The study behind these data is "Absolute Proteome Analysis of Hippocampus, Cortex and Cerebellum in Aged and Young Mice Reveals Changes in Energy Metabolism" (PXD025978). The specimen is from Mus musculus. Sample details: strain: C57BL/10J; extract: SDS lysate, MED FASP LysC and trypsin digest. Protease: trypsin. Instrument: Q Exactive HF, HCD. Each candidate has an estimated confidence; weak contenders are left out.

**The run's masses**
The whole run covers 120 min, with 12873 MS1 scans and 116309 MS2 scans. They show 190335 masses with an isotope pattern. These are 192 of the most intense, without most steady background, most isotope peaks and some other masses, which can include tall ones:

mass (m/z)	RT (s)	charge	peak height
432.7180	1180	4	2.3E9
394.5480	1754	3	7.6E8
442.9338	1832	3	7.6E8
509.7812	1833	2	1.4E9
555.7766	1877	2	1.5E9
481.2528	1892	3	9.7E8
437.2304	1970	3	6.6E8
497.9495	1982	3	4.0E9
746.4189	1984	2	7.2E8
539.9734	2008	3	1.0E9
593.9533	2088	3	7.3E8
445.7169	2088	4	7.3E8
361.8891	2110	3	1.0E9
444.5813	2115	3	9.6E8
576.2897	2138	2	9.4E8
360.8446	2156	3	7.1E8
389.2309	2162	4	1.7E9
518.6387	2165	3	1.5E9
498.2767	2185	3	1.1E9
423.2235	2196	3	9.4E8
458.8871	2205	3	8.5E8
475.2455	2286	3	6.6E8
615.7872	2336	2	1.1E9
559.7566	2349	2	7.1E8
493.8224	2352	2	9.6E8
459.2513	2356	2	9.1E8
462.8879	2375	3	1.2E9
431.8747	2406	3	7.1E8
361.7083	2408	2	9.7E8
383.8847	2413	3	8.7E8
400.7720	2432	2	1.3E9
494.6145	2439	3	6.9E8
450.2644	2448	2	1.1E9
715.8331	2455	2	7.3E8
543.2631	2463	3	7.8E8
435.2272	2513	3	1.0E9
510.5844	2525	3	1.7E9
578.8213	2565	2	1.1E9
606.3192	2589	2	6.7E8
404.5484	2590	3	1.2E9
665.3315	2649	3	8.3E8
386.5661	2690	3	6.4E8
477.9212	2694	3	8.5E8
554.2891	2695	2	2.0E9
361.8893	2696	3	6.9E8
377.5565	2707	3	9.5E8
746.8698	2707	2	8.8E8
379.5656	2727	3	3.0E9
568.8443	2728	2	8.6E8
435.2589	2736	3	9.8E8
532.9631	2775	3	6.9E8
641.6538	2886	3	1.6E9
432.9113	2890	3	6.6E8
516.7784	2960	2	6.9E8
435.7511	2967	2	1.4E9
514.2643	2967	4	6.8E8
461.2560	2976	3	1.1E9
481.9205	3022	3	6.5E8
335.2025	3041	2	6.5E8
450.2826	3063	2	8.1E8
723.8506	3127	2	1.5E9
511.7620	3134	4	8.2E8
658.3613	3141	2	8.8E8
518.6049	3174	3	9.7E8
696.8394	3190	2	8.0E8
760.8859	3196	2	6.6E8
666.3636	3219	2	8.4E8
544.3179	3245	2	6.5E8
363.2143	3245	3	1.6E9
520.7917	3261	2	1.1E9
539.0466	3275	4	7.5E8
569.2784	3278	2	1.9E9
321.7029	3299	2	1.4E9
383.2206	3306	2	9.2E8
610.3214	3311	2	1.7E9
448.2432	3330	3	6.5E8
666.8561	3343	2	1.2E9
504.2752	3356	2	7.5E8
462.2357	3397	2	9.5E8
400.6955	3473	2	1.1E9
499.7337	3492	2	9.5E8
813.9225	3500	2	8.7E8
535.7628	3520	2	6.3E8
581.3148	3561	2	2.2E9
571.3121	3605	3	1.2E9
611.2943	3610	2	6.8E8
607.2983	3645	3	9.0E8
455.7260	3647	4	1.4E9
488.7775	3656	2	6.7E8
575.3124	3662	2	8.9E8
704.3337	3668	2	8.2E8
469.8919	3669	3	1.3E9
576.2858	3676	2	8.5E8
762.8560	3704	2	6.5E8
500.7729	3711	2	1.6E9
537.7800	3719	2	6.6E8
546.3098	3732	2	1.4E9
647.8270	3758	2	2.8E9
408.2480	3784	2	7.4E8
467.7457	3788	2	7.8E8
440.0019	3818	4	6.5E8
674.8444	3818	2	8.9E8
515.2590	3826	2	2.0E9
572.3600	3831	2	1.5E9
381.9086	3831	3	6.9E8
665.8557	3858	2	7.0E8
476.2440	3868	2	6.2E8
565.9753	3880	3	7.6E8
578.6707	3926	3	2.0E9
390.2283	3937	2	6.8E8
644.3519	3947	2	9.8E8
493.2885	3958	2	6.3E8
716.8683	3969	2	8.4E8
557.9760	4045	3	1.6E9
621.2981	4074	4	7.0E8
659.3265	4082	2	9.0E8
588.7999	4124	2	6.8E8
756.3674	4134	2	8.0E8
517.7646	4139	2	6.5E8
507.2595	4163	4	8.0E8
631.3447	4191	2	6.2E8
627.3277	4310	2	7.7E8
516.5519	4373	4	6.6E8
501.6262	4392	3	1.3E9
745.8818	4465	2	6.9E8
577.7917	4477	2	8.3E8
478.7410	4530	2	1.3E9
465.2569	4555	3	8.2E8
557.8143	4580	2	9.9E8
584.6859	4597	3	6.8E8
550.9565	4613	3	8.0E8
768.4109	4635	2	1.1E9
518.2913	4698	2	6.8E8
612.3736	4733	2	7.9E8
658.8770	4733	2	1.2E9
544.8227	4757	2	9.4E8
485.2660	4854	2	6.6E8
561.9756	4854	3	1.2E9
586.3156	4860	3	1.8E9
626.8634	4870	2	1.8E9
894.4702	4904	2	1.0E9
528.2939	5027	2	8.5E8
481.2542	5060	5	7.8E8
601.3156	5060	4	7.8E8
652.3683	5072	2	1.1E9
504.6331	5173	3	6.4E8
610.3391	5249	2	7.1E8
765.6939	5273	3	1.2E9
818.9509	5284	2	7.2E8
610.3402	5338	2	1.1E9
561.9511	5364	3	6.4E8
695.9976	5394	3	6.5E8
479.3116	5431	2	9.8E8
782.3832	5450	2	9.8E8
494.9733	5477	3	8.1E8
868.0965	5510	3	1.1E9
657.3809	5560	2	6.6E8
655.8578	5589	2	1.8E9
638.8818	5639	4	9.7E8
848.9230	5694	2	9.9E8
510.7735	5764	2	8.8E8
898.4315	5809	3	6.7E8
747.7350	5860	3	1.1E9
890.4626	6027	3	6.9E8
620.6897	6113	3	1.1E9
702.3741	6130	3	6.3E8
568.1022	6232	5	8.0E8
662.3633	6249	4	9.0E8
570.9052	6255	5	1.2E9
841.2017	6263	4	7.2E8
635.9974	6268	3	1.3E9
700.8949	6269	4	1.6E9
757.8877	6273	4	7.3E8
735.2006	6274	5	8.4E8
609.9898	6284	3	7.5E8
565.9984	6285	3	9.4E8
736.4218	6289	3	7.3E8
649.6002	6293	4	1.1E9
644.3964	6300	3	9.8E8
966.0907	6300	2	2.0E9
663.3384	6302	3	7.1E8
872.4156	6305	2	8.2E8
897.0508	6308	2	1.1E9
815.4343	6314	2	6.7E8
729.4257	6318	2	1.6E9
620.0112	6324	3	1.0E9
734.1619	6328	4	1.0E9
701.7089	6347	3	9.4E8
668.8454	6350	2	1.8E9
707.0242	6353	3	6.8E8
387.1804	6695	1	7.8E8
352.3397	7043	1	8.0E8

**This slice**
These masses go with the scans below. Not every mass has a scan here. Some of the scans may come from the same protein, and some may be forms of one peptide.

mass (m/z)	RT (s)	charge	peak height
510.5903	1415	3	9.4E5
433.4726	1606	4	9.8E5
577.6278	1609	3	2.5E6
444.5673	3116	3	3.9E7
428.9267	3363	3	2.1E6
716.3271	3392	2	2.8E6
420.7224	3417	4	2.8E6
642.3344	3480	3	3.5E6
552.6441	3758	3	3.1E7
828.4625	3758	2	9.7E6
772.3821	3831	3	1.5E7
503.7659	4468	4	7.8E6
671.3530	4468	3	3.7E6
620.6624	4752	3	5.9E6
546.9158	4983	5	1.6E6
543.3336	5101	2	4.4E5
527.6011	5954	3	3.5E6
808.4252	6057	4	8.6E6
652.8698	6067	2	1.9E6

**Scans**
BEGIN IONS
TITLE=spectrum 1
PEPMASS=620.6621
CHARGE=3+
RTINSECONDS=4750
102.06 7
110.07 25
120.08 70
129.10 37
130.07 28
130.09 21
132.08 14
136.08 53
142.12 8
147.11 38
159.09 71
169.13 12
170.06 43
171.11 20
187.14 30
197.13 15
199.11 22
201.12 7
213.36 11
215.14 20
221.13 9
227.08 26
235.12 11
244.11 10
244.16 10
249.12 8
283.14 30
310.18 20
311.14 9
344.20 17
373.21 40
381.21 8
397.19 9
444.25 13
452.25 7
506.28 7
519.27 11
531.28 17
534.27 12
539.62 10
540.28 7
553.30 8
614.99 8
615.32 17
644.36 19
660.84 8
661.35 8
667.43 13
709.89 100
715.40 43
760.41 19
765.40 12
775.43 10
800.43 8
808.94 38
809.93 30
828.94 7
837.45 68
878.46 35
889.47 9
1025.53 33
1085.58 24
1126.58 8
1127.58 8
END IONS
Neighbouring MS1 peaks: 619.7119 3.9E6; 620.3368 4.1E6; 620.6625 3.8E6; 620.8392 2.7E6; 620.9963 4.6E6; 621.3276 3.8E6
Peptide call: WGPTPERLQELTAAYK
Confidence in the match: near certain
From: mRNA (2'-O-methyladenosine-N(6)-)-methyltransferase (Pcif1, P59114)
Labelled peaks: y1 +K = 147.11, y2 +Y = 310.18, y3 +A = 381.21, y4 +A = 452.25, y5 +T = 553.30, y12^2 = 709.89, y13^2 +T = 760.41, y14^2 +P = 808.94, y14^3 = 539.62, y15^2 +G = 837.45, b2 +WG = 244.11, y1-H2O = 129.10, y1-NH3 = 130.09, y14-NH3^2 = 800.43, y15-NH3^2 = 828.94, precursor-NH3^3 = 614.99, immonium E = 102.06, immonium Y = 136.08, immonium W = 159.09, precursor-NH3^3 13C = 615.32
Looks chimeric with: LTFYALSAPEK, 2+, precursor 620.34. Ions: b2 = 215.14, y3 = 373.21, y4 = 444.25, y5 = 531.28, y6 = 644.36, y7 = 715.40, y8 = 878.46, y9 = 1025.53, y10 = 1126.58

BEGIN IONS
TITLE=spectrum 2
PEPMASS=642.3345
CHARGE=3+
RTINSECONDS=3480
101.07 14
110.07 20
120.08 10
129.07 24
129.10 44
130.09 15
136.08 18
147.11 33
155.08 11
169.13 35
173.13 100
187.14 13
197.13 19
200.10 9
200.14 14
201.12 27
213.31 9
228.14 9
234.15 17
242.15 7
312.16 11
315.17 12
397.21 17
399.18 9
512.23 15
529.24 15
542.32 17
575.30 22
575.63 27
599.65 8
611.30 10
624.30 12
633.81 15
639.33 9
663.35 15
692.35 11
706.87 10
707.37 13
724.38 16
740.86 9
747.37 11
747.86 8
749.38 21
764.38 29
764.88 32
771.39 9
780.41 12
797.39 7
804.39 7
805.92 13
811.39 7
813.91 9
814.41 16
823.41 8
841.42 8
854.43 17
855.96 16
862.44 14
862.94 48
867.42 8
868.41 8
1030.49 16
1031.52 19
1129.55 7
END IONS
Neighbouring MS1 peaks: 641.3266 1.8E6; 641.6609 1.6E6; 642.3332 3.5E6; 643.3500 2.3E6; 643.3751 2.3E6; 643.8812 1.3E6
Peptide call: GAAPVDSPVVYADRAGYSK via the M+2 peak
Confidence in the match: very likely
From: LIM and cysteine-rich domains protein 1 (Lmcd1, Q8VEE1)
Labelled peaks: y1 +K = 147.11, y2 +S = 234.15, y3 +Y = 397.21, y8 = 867.42, y9 +Y = 1030.49, y10 +V = 1129.55, y12^2 +PV = 663.35, y13^2 +S = 706.87, y14^2 +D = 764.38, y15^2 +V = 813.91, y16^2 +P = 862.44, y16^3 = 575.30, b2 +GA = 129.07, b3 +A = 200.10, y1-H2O = 129.10, y1-NH3 = 130.09, a2 = 101.07, internal-PVD = 312.16, immonium Y = 136.08, y16^3 13C = 575.63, y13^2 13C = 707.37, y14^2 13C = 764.88, y15^2 13C = 814.41, y16^2 13C = 862.94

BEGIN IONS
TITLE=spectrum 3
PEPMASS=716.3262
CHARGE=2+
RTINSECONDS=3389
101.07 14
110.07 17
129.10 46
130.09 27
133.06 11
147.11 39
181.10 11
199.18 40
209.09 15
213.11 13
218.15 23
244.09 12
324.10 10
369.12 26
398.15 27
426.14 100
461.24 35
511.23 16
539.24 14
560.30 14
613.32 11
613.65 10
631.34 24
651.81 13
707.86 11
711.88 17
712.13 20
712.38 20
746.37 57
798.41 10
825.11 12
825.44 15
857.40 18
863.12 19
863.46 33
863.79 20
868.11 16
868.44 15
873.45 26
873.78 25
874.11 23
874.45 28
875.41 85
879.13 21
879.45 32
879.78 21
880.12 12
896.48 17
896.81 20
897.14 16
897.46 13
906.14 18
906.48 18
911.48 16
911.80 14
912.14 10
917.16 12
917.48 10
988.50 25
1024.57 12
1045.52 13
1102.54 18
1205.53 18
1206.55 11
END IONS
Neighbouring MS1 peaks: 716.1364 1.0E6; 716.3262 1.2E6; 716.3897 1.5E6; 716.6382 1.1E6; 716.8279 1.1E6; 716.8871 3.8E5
Peptide call: EPCGGLEDAVNEAK
Confidence in the match: near certain
From: Collagen alpha-1(VI) chain (Col6a1, Q04857)
Labelled peaks: y1 +K = 147.11, y2 +A = 218.15, y4 +NE = 461.24, y5 +V = 560.30, y6 +A = 631.34, y7 +D = 746.37, y8 +E = 875.41, y9 +L = 988.50, y10 +G = 1045.52, y11 +G = 1102.54, y13^2 +PC = 651.81, y1-H2O = 129.10, y1-NH3 = 130.09, y8-H2O = 857.40, b2-H2O = 209.09, b4-H2O = 369.12, b5-H2O = 426.14, internal-NE = 244.09

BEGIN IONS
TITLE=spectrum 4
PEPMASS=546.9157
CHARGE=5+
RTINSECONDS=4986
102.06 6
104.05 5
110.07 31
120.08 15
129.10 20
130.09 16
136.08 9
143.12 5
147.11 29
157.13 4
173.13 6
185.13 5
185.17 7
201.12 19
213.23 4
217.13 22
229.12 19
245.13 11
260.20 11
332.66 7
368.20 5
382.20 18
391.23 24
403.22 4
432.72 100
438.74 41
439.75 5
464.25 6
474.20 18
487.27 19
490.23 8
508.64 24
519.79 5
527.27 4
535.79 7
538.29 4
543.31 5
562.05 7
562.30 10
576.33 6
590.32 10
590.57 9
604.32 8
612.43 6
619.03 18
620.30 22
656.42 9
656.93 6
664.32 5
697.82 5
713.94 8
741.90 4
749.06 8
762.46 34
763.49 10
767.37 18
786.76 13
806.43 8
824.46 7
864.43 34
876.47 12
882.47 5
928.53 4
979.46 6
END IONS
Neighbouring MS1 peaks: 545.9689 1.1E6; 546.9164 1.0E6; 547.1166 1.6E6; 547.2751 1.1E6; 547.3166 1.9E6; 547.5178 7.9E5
Peptide call: HRGPSEVLPPHPDVELLRSQLILK
Confidence in the match: near certain
From: mRNA (2'-O-methyladenosine-N(6)-)-methyltransferase (Pcif1, P59114)
Labelled peaks: y1 +K = 147.11, y2 +L = 260.20, y11^2 = 656.42, y12^2 +D = 713.94, y13^2 +P = 762.46, y13^3 = 508.64, y16^3 +PPH = 619.03, b6 = 664.32, b6^2 = 332.66, b7^2 +V = 382.20, b8 +L = 876.47, b8^2 = 438.74, b9^2 +P = 487.27, b10^2 +P = 535.79, b11^2 +H = 604.32, b11^3 = 403.22, b20^3 = 749.06, b21^3 +L = 786.76, b22^3 +I = 824.46, y1-H2O = 129.10, y1-NH3 = 130.09, b10-NH3^2 = 527.27, precursor-H2O^5 = 543.31, immonium E = 102.06, immonium H = 110.07
Looks chimeric with: IDPFGGDPFK, 2+, precursor 546.77. Ions: b2 = 229.12, y3 = 391.23, y6 = 620.30, y7 = 767.37, y8 = 864.43, y9 = 979.46

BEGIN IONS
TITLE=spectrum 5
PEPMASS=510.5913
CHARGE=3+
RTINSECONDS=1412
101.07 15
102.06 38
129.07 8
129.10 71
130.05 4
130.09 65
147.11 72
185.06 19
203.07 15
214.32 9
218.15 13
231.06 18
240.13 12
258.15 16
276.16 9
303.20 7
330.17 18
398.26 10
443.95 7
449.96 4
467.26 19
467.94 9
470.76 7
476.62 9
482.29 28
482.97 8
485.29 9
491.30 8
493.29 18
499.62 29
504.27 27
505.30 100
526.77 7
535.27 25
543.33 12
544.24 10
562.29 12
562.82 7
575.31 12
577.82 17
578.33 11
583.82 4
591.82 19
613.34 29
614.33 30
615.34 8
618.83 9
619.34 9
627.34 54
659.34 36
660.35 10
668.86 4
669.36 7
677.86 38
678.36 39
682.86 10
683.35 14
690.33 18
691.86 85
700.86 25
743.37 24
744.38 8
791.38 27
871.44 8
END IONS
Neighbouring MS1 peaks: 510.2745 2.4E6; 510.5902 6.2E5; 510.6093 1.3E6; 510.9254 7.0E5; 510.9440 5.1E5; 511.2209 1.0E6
Peptide call: RQLSEEQPSGN[Deamidated]GVK
Confidence in the match: very likely
From: mRNA (2'-O-methyladenosine-N(6)-)-methyltransferase (Pcif1, P59114)
Labelled peaks: y1 +K = 147.11, y3 +GV = 303.20, y6 +SGN[Deamidated] = 562.29, y7 +P = 659.34, y7^2 = 330.17, b3 +RQL = 398.26, b4 +S = 485.29, b5 +E = 614.33, b6 +E = 743.37, b7 +Q = 871.44, y1-H2O = 129.10, y1-NH3 = 130.09, immonium Q = 101.07, immonium E = 102.06

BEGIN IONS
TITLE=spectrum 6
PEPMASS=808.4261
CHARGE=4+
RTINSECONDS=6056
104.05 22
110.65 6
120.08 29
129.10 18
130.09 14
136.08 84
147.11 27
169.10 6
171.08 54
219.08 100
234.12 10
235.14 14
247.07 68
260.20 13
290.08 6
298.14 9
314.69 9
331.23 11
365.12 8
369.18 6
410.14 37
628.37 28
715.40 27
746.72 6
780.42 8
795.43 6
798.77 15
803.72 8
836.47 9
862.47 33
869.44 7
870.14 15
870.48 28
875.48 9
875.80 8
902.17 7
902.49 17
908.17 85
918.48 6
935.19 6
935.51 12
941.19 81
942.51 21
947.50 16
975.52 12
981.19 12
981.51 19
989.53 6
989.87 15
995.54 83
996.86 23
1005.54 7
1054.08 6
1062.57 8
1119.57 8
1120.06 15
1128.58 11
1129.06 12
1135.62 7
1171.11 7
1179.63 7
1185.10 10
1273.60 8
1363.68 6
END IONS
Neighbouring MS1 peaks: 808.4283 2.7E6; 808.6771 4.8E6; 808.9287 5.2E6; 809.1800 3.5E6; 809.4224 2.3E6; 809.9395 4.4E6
Peptide call: DMYVNTIGHREAERALQLGTLFSPAEALK
Confidence in the match: very likely
From: Enoyl-CoA delta isomerase 1, mitochondrial (Eci1, P42125)
Labelled peaks: y1 +K = 147.11, y2 +L = 260.20, y3 +A = 331.23, y6 +PAE = 628.37, y6^2 = 314.69, y7 +S = 715.40, y8 +F = 862.47, y22^3 = 798.77, y23^3 +I = 836.47, y24^3 +T = 870.14, y25^3 +N = 908.17, y26^3 +V = 941.19, y27^3 +Y = 995.54, b2 +DM = 247.07, b3 +Y = 410.14, b21^2 = 1185.10, y1-H2O = 129.10, y1-NH3 = 130.09, b20-H2O^2 = 1119.57, b20-NH3^2 = 1120.06, a2 = 219.08, internal-PA = 169.10, internal-PAE = 298.14, internal-PAEA = 369.18, immonium M = 104.05, immonium F = 120.08, immonium Y = 136.08, y24^3 13C = 870.48

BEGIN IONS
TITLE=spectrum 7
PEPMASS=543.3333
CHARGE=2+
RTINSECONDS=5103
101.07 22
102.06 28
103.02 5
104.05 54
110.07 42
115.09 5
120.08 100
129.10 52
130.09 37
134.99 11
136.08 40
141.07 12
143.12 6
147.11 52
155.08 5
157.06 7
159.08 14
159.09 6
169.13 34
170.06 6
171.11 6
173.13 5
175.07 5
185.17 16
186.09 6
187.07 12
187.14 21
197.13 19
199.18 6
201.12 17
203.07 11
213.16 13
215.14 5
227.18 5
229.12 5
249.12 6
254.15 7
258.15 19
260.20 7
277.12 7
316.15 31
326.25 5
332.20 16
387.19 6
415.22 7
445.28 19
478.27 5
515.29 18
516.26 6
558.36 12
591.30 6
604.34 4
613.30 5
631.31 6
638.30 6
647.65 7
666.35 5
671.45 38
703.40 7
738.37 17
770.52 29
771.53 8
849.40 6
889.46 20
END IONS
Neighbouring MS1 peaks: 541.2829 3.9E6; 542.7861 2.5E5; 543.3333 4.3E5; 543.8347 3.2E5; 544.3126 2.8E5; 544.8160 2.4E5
Peptide call: SDIVLLLGQK
Confidence in the match: near certain
From: Tyrosine-protein kinase Fer (Fer, P70451)
Labelled peaks: y1 +K = 147.11, y3 +GQ = 332.20, y4 +L = 445.28, y5 +L = 558.36, y6 +L = 671.45, y7 +V = 770.52, b2 +SD = 203.07, b3 +I = 316.15, b4 +V = 415.22, y1-H2O = 129.10, y1-NH3 = 130.09, y2-NH3 = 258.15, a2 = 175.07, internal-IVL = 326.25, immonium Q = 101.07

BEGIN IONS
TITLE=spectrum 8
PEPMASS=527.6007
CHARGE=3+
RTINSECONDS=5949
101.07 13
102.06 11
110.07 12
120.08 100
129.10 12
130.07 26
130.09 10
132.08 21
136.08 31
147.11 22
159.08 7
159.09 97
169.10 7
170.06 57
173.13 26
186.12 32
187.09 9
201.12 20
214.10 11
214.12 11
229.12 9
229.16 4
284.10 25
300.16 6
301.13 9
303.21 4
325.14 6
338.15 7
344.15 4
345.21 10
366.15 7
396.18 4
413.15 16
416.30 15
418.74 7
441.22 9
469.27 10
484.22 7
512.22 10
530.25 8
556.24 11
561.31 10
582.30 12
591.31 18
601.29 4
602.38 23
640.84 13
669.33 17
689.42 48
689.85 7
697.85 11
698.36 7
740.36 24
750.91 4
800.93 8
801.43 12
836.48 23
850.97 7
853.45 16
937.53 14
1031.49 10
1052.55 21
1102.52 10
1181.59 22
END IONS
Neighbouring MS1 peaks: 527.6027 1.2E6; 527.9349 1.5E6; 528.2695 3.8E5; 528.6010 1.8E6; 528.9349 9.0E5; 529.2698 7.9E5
Peptide call: WNVEDTFSWLRK
Confidence in the match: near certain
From: mRNA (2'-O-methyladenosine-N(6)-)-methyltransferase (Pcif1, P59114)
Labelled peaks: y1 +K = 147.11, y2 +R = 303.21, y3 +L = 416.30, y4 +W = 602.38, y5 +S = 689.42, y5^2 = 345.21, y6 +F = 836.48, y6^2 = 418.74, y7 +T = 937.53, y7^2 = 469.27, y8 +D = 1052.55, y9 +E = 1181.59, y9^2 = 591.31, y10^2 +V = 640.84, y11^2 +N = 697.85, b2 +WN = 301.13, y1-H2O = 129.10, y1-NH3 = 130.09, y9-H2O^2 = 582.30, b2-NH3 = 284.10, b4-NH3 = 512.22, internal-NV-CO = 186.12, internal-NV = 214.12, internal-VE = 229.12, internal-VED = 344.15, immonium E = 102.06, immonium F = 120.08, immonium W = 159.09
Looks chimeric with: TVEEAAQLALDYMK, 3+, precursor 527.93. Ions: b2 = 201.12, y3 = 441.22, b5 = 530.25, y4 = 556.24, b6 = 601.29, y5 = 669.33, y6 = 740.36, y7 = 853.45

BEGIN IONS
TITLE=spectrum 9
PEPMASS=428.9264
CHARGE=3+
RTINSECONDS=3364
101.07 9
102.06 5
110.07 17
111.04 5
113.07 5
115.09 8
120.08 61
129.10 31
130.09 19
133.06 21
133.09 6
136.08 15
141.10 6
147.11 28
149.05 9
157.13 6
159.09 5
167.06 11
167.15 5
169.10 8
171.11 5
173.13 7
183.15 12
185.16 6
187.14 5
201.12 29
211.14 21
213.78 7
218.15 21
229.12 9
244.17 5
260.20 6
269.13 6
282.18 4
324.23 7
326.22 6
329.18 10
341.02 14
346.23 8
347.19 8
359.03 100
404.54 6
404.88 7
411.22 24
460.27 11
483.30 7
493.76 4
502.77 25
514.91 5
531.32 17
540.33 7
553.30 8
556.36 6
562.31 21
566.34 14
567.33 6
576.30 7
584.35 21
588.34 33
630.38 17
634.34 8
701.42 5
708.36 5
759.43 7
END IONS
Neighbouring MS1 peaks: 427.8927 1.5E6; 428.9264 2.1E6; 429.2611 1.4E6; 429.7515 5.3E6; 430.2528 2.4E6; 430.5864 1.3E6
Peptide call: AARLATLGALEAK
Confidence in the match: near certain
From: Ectonucleoside triphosphate diphosphohydrolase 5 (Entpd5, Q9WUZ9)
Labelled peaks: y1 +K = 147.11, y2 +A = 218.15, y3 +E = 347.19, y4 +L = 460.27, y5 +A = 531.32, y6 +G = 588.34, y7 +L = 701.42, b5 = 483.30, b6 +T = 584.35, y1-H2O = 129.10, y1-NH3 = 130.09, y2-NH3 = 201.12, y3-H2O = 329.18, b6-H2O = 566.34, b6-NH3 = 567.33, a2 = 115.09, a6 = 556.36, immonium E = 102.06

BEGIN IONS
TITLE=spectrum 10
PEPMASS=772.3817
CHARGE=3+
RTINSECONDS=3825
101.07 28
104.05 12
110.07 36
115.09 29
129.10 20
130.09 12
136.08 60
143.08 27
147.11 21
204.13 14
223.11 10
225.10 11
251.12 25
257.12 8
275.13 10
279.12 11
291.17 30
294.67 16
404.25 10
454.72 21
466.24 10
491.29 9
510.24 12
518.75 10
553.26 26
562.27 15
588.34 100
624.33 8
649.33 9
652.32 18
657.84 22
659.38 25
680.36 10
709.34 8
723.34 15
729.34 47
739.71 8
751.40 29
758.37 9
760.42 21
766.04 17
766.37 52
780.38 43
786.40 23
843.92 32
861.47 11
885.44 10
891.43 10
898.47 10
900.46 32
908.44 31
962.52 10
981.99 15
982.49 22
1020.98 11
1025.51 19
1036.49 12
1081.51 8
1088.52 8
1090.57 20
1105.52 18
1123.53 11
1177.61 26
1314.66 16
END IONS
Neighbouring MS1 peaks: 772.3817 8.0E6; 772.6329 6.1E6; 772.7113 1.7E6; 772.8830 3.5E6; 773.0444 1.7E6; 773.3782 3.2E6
Peptide call: no peptide assigned
Seems to contain ions of: AAVSHWQQQSYLDSGIHSGATTTAPSLSGK, 4+, precursor 772.13. Ions: b2 = 143.08, y1 = 147.11, y2 = 204.13, y3 = 291.17, y4 = 404.25, b5 = 466.24, y6 = 588.34, b6 = 652.32, y7 = 659.38, y8 = 760.42, b7 = 780.38, y9 = 861.47, b8 = 908.44, y10 = 962.52, b9 = 1036.49, y12 = 1090.57, b10 = 1123.53, y13 = 1177.61, y14 = 1314.66

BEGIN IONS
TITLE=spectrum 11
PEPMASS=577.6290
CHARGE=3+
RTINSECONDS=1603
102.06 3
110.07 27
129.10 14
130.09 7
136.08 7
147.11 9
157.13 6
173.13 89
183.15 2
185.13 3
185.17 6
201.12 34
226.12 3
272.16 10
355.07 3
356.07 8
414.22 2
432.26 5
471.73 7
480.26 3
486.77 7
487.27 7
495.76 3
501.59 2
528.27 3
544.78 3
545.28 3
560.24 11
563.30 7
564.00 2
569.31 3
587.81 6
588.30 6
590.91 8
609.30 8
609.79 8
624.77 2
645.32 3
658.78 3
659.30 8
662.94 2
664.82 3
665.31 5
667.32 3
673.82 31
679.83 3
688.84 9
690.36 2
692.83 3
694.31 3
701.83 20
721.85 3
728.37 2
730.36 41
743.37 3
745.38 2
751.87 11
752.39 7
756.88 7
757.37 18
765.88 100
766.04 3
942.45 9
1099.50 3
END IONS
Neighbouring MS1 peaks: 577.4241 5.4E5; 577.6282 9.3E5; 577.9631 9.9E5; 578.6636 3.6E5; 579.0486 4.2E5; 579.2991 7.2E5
Peptide call: SLALEEEQRQDREK
Confidence in the match: near certain
From: Protein-cysteine N-palmitoyltransferase HHAT-like protein (Hhatl, Q9D1G3)
Labelled peaks: y1 +K = 147.11, y3 +RE = 432.26, y7^2 = 480.26, y8^2 +E = 544.78, y9^2 +E = 609.30, y10^2 +E = 673.82, y11^2 +L = 730.36, y12^2 +A = 765.88, b2 +SL = 201.12, b3 +A = 272.16, b12^2 = 728.37, y1-H2O = 129.10, y1-NH3 = 130.09, y10-H2O^2 = 664.82, y10-NH3^2 = 665.31, y11-NH3^2 = 721.85, y12-H2O^2 = 756.88, y12-NH3^2 = 757.37, a2 = 173.13, internal-LA-CO = 157.13, internal-LA = 185.13, immonium E = 102.06, y8^2 13C = 545.28

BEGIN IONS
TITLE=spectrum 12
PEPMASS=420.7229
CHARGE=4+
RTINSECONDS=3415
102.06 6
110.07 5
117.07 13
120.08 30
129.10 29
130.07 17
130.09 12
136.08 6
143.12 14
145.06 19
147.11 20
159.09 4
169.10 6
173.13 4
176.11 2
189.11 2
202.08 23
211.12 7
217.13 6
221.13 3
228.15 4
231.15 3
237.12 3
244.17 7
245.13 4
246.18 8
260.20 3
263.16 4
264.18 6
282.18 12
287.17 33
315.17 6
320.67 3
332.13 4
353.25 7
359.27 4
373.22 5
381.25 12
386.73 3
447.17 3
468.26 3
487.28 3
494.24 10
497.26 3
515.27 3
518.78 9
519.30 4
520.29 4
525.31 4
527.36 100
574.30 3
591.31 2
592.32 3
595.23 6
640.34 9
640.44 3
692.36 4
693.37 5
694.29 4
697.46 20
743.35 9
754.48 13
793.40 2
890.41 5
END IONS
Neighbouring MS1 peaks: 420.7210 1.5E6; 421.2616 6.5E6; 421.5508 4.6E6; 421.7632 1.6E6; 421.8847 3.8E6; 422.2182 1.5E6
Peptide call: ARWTETYVRWSPK
Confidence in the match: very likely
From: Eukaryotic translation initiation factor 3 subunit B (Eif3b, Q8JZQ9)
Labelled peaks: y1 +K = 147.11, y2 +P = 244.17, y6^2 = 386.73, y7^2 +Y = 468.26, y8^2 +T = 518.78, b2 +AR = 228.15, b4 +WT = 515.27, y1-H2O = 129.10, y1-NH3 = 130.09, y9-H2O^2 = 574.30, b2-NH3 = 211.12, b4-H2O = 497.26, b7-H2O = 890.41, a4 = 487.28, immonium E = 102.06, immonium Y = 136.08, immonium W = 159.09

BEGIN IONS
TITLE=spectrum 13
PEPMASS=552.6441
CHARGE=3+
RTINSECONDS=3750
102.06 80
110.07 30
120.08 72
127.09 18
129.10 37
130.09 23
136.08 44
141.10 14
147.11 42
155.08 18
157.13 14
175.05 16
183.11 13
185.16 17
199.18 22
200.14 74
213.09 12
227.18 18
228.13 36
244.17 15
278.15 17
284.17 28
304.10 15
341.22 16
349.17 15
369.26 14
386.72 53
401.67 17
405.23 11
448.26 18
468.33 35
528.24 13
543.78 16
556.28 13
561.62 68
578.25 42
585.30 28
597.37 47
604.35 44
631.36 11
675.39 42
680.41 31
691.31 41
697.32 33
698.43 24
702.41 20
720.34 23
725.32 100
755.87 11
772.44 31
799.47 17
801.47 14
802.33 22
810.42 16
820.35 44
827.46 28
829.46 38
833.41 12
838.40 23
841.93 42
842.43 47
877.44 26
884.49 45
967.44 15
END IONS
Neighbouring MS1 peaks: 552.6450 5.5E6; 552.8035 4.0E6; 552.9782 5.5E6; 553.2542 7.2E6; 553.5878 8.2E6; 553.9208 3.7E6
Peptide call: RVLVETEGPAGVAVMK
Confidence in the match: near certain
From: Enoyl-CoA delta isomerase 1, mitochondrial (Eci1, P42125)
Labelled peaks: y1 +K = 147.11, y2 +M = 278.15, y4 +AV = 448.26, y6 +GV = 604.35, y7 +A = 675.39, y8 +P = 772.44, y8^2 = 386.72, y9 +G = 829.46, b3 +RVL = 369.26, b4 +V = 468.33, b5 +E = 597.37, b7 +TE = 827.46, b8 +G = 884.49, y1-H2O = 129.10, y1-NH3 = 130.09, b2-NH3^2 = 120.08, b6-H2O = 680.41, b7-H2O^2 = 405.23, a7 = 799.47, internal-AGV = 228.13, immonium E = 102.06
Looks chimeric with: NRGFCFLEYEDHK, 3+, precursor 553.25. Ions: y2 = 284.17, y4 = 528.24, b5 = 578.25, y5 = 691.31, b6 = 725.32, y6 = 820.35, b7 = 838.40

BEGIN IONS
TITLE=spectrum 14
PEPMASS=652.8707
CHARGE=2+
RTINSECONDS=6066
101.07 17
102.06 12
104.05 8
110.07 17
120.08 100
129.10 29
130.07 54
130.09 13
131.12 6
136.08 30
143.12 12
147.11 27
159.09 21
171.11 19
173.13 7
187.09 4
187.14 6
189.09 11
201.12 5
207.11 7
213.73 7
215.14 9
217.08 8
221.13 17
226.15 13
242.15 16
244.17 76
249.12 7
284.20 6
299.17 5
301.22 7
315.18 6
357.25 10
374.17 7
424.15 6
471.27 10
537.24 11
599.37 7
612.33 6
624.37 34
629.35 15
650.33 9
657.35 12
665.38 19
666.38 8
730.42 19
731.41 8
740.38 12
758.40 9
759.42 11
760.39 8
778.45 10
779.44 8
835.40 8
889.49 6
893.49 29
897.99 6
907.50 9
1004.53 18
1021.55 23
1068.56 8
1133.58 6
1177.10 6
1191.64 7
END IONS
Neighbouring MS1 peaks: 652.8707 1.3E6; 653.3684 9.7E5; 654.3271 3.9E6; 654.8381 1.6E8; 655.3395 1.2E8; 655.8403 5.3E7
Peptide call: LGLQYMELIPK
Confidence in the match: near certain
From: LIM and cysteine-rich domains protein 1 (Lmcd1, Q8VEE1)
Labelled peaks: y1 +K = 147.11, y2 +P = 244.17, y3 +I = 357.25, y5 +EL = 599.37, y6 +M = 730.42, y7 +Y = 893.49, y8 +Q = 1021.55, y10 +GL = 1191.64, b2 +LG = 171.11, b3 +L = 284.20, b7 = 835.40, y1-H2O = 129.10, y1-NH3 = 130.09, y2-H2O = 226.15, y8-NH3 = 1004.53, a2 = 143.12, internal-GLQ = 299.17, internal-MEL = 374.17, internal-YME = 424.15, internal-YMEL = 537.24, immonium Q = 101.07, immonium E = 102.06, immonium M = 104.05, immonium Y = 136.08

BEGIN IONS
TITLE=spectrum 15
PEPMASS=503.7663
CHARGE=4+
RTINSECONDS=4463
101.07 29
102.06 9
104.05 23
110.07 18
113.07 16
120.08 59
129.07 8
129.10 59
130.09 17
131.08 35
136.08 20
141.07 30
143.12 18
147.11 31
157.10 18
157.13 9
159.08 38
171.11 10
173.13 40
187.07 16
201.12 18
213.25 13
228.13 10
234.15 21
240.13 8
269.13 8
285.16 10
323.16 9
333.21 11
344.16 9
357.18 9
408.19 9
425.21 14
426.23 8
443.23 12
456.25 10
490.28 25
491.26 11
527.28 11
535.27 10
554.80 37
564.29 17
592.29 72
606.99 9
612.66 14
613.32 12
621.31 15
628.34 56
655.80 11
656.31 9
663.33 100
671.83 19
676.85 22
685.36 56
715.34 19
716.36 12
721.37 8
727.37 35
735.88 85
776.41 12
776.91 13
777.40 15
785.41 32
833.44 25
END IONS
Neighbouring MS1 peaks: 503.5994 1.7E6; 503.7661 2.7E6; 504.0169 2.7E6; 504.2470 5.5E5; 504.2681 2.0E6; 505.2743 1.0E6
Peptide call: GTQGVVTNFEIFRMREK
Confidence in the match: near certain
From: Eukaryotic translation initiation factor 3 subunit B (Eif3b, Q8JZQ9)
Labelled peaks: y1 +K = 147.11, y7^2 = 490.28, y8^2 +E = 554.80, y9^2 +F = 628.34, y10^2 +N = 685.36, y11^2 +T = 735.88, y12^2 +V = 785.41, b2 +GT = 159.08, b4 +QG = 344.16, b5 +V = 443.23, y1-H2O = 129.10, y1-NH3 = 130.09, y10-NH3^2 = 676.85, y11-NH3^2 = 727.37, y12-H2O^2 = 776.41, y12-NH3^2 = 776.91, b2-H2O = 141.07, b3-H2O = 269.13, b5-H2O = 425.21, a2 = 131.08, internal-GV = 157.10, internal-VT-CO = 173.13, internal-VT = 201.12, internal-QGV = 285.16, immonium Q = 101.07, immonium E = 102.06, immonium M = 104.05, immonium F = 120.08

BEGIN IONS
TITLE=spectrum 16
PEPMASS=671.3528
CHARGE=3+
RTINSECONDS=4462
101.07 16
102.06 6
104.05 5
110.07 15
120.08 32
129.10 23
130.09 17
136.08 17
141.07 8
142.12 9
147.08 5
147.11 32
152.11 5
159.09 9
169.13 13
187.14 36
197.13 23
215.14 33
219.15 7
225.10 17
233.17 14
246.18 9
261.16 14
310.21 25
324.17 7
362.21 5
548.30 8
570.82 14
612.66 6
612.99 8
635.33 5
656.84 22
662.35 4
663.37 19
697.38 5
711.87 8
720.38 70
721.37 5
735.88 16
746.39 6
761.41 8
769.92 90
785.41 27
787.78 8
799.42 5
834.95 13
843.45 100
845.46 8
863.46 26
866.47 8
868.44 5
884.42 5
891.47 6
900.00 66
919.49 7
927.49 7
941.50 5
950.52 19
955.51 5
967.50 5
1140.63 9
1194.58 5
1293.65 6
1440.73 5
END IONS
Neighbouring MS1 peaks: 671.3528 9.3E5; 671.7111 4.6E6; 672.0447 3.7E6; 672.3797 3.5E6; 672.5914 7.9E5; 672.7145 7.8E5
The same neutral mass as scan 15, in a different charge state and at about the same time. Recurring here: scan 15's y1, y11^2 and y12^2.
Peptide call: GTQGVVTNFEIFRMREK
Confidence in the match: near certain
From: Eukaryotic translation initiation factor 3 subunit B (Eif3b, Q8JZQ9)
Labelled peaks: y1 +K = 147.11, y6 = 866.47, y11^2 = 735.88, y12^2 +V = 785.41, y13^2 +V = 834.95, y14^2 +G = 863.46, y15^2 +Q = 927.49, b12 = 1293.65, y1-H2O = 129.10, y1-NH3 = 130.09, b2-H2O = 141.07, immonium Q = 101.07, immonium E = 102.06, immonium M = 104.05, immonium F = 120.08

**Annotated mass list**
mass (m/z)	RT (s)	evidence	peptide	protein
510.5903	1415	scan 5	RQLSEEQPSGN[Deamidated]GVK	Pcif1
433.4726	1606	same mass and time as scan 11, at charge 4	SLALEEEQRQDREK	Hhatl
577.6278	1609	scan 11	SLALEEEQRQDREK	Hhatl
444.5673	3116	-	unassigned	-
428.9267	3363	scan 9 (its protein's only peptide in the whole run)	AARLATLGALEAK	Entpd5 (rests on one peptide)
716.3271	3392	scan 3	EPCGGLEDAVNEAK	Col6a1
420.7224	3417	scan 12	ARWTETYVRWSPK	Eif3b
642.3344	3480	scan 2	GAAPVDSPVVYADRAGYSK via the M+2 peak	Lmcd1
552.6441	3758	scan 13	RVLVETEGPAGVAVMK	Eci1
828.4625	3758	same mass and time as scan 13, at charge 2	RVLVETEGPAGVAVMK	Eci1
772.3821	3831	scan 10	unassigned	-
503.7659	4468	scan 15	GTQGVVTNFEIFRMREK	Eif3b
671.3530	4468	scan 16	GTQGVVTNFEIFRMREK	Eif3b
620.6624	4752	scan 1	WGPTPERLQELTAAYK	Pcif1
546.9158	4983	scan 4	HRGPSEVLPPHPDVELLRSQLILK	Pcif1
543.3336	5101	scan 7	SDIVLLLGQK	Fer
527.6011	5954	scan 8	WNVEDTFSWLRK	Pcif1
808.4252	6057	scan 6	DMYVNTIGHREAERALQLGTLFSPAEALK	Eci1
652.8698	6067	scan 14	LGLQYMELIPK	Lmcd1

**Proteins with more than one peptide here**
- Scans 1, 4, 5 and 8: 4 peptides of mRNA (2'-O-methyladenosine-N(6)-)-methyltransferase (Pcif1, P59114). These scans cover residues 113-126, 187-210, 313-324 and 652-667 of its 706 residues.
- Scans 2 and 14: 2 peptides of LIM and cysteine-rich domains protein 1 (Lmcd1, Q8VEE1). These scans cover residues 129-139 and 248-266 of its 365 residues.
- Scans 6 and 13: 2 peptides of Enoyl-CoA delta isomerase 1, mitochondrial (Eci1, P42125). These scans cover residues 33-48 and 178-206 of its 289 residues.
- Scans 12, 15 and 16: 2 peptides of Eukaryotic translation initiation factor 3 subunit B (Eif3b, Q8JZQ9). These scans cover residues 322-334 and 525-541 of its 803 residues.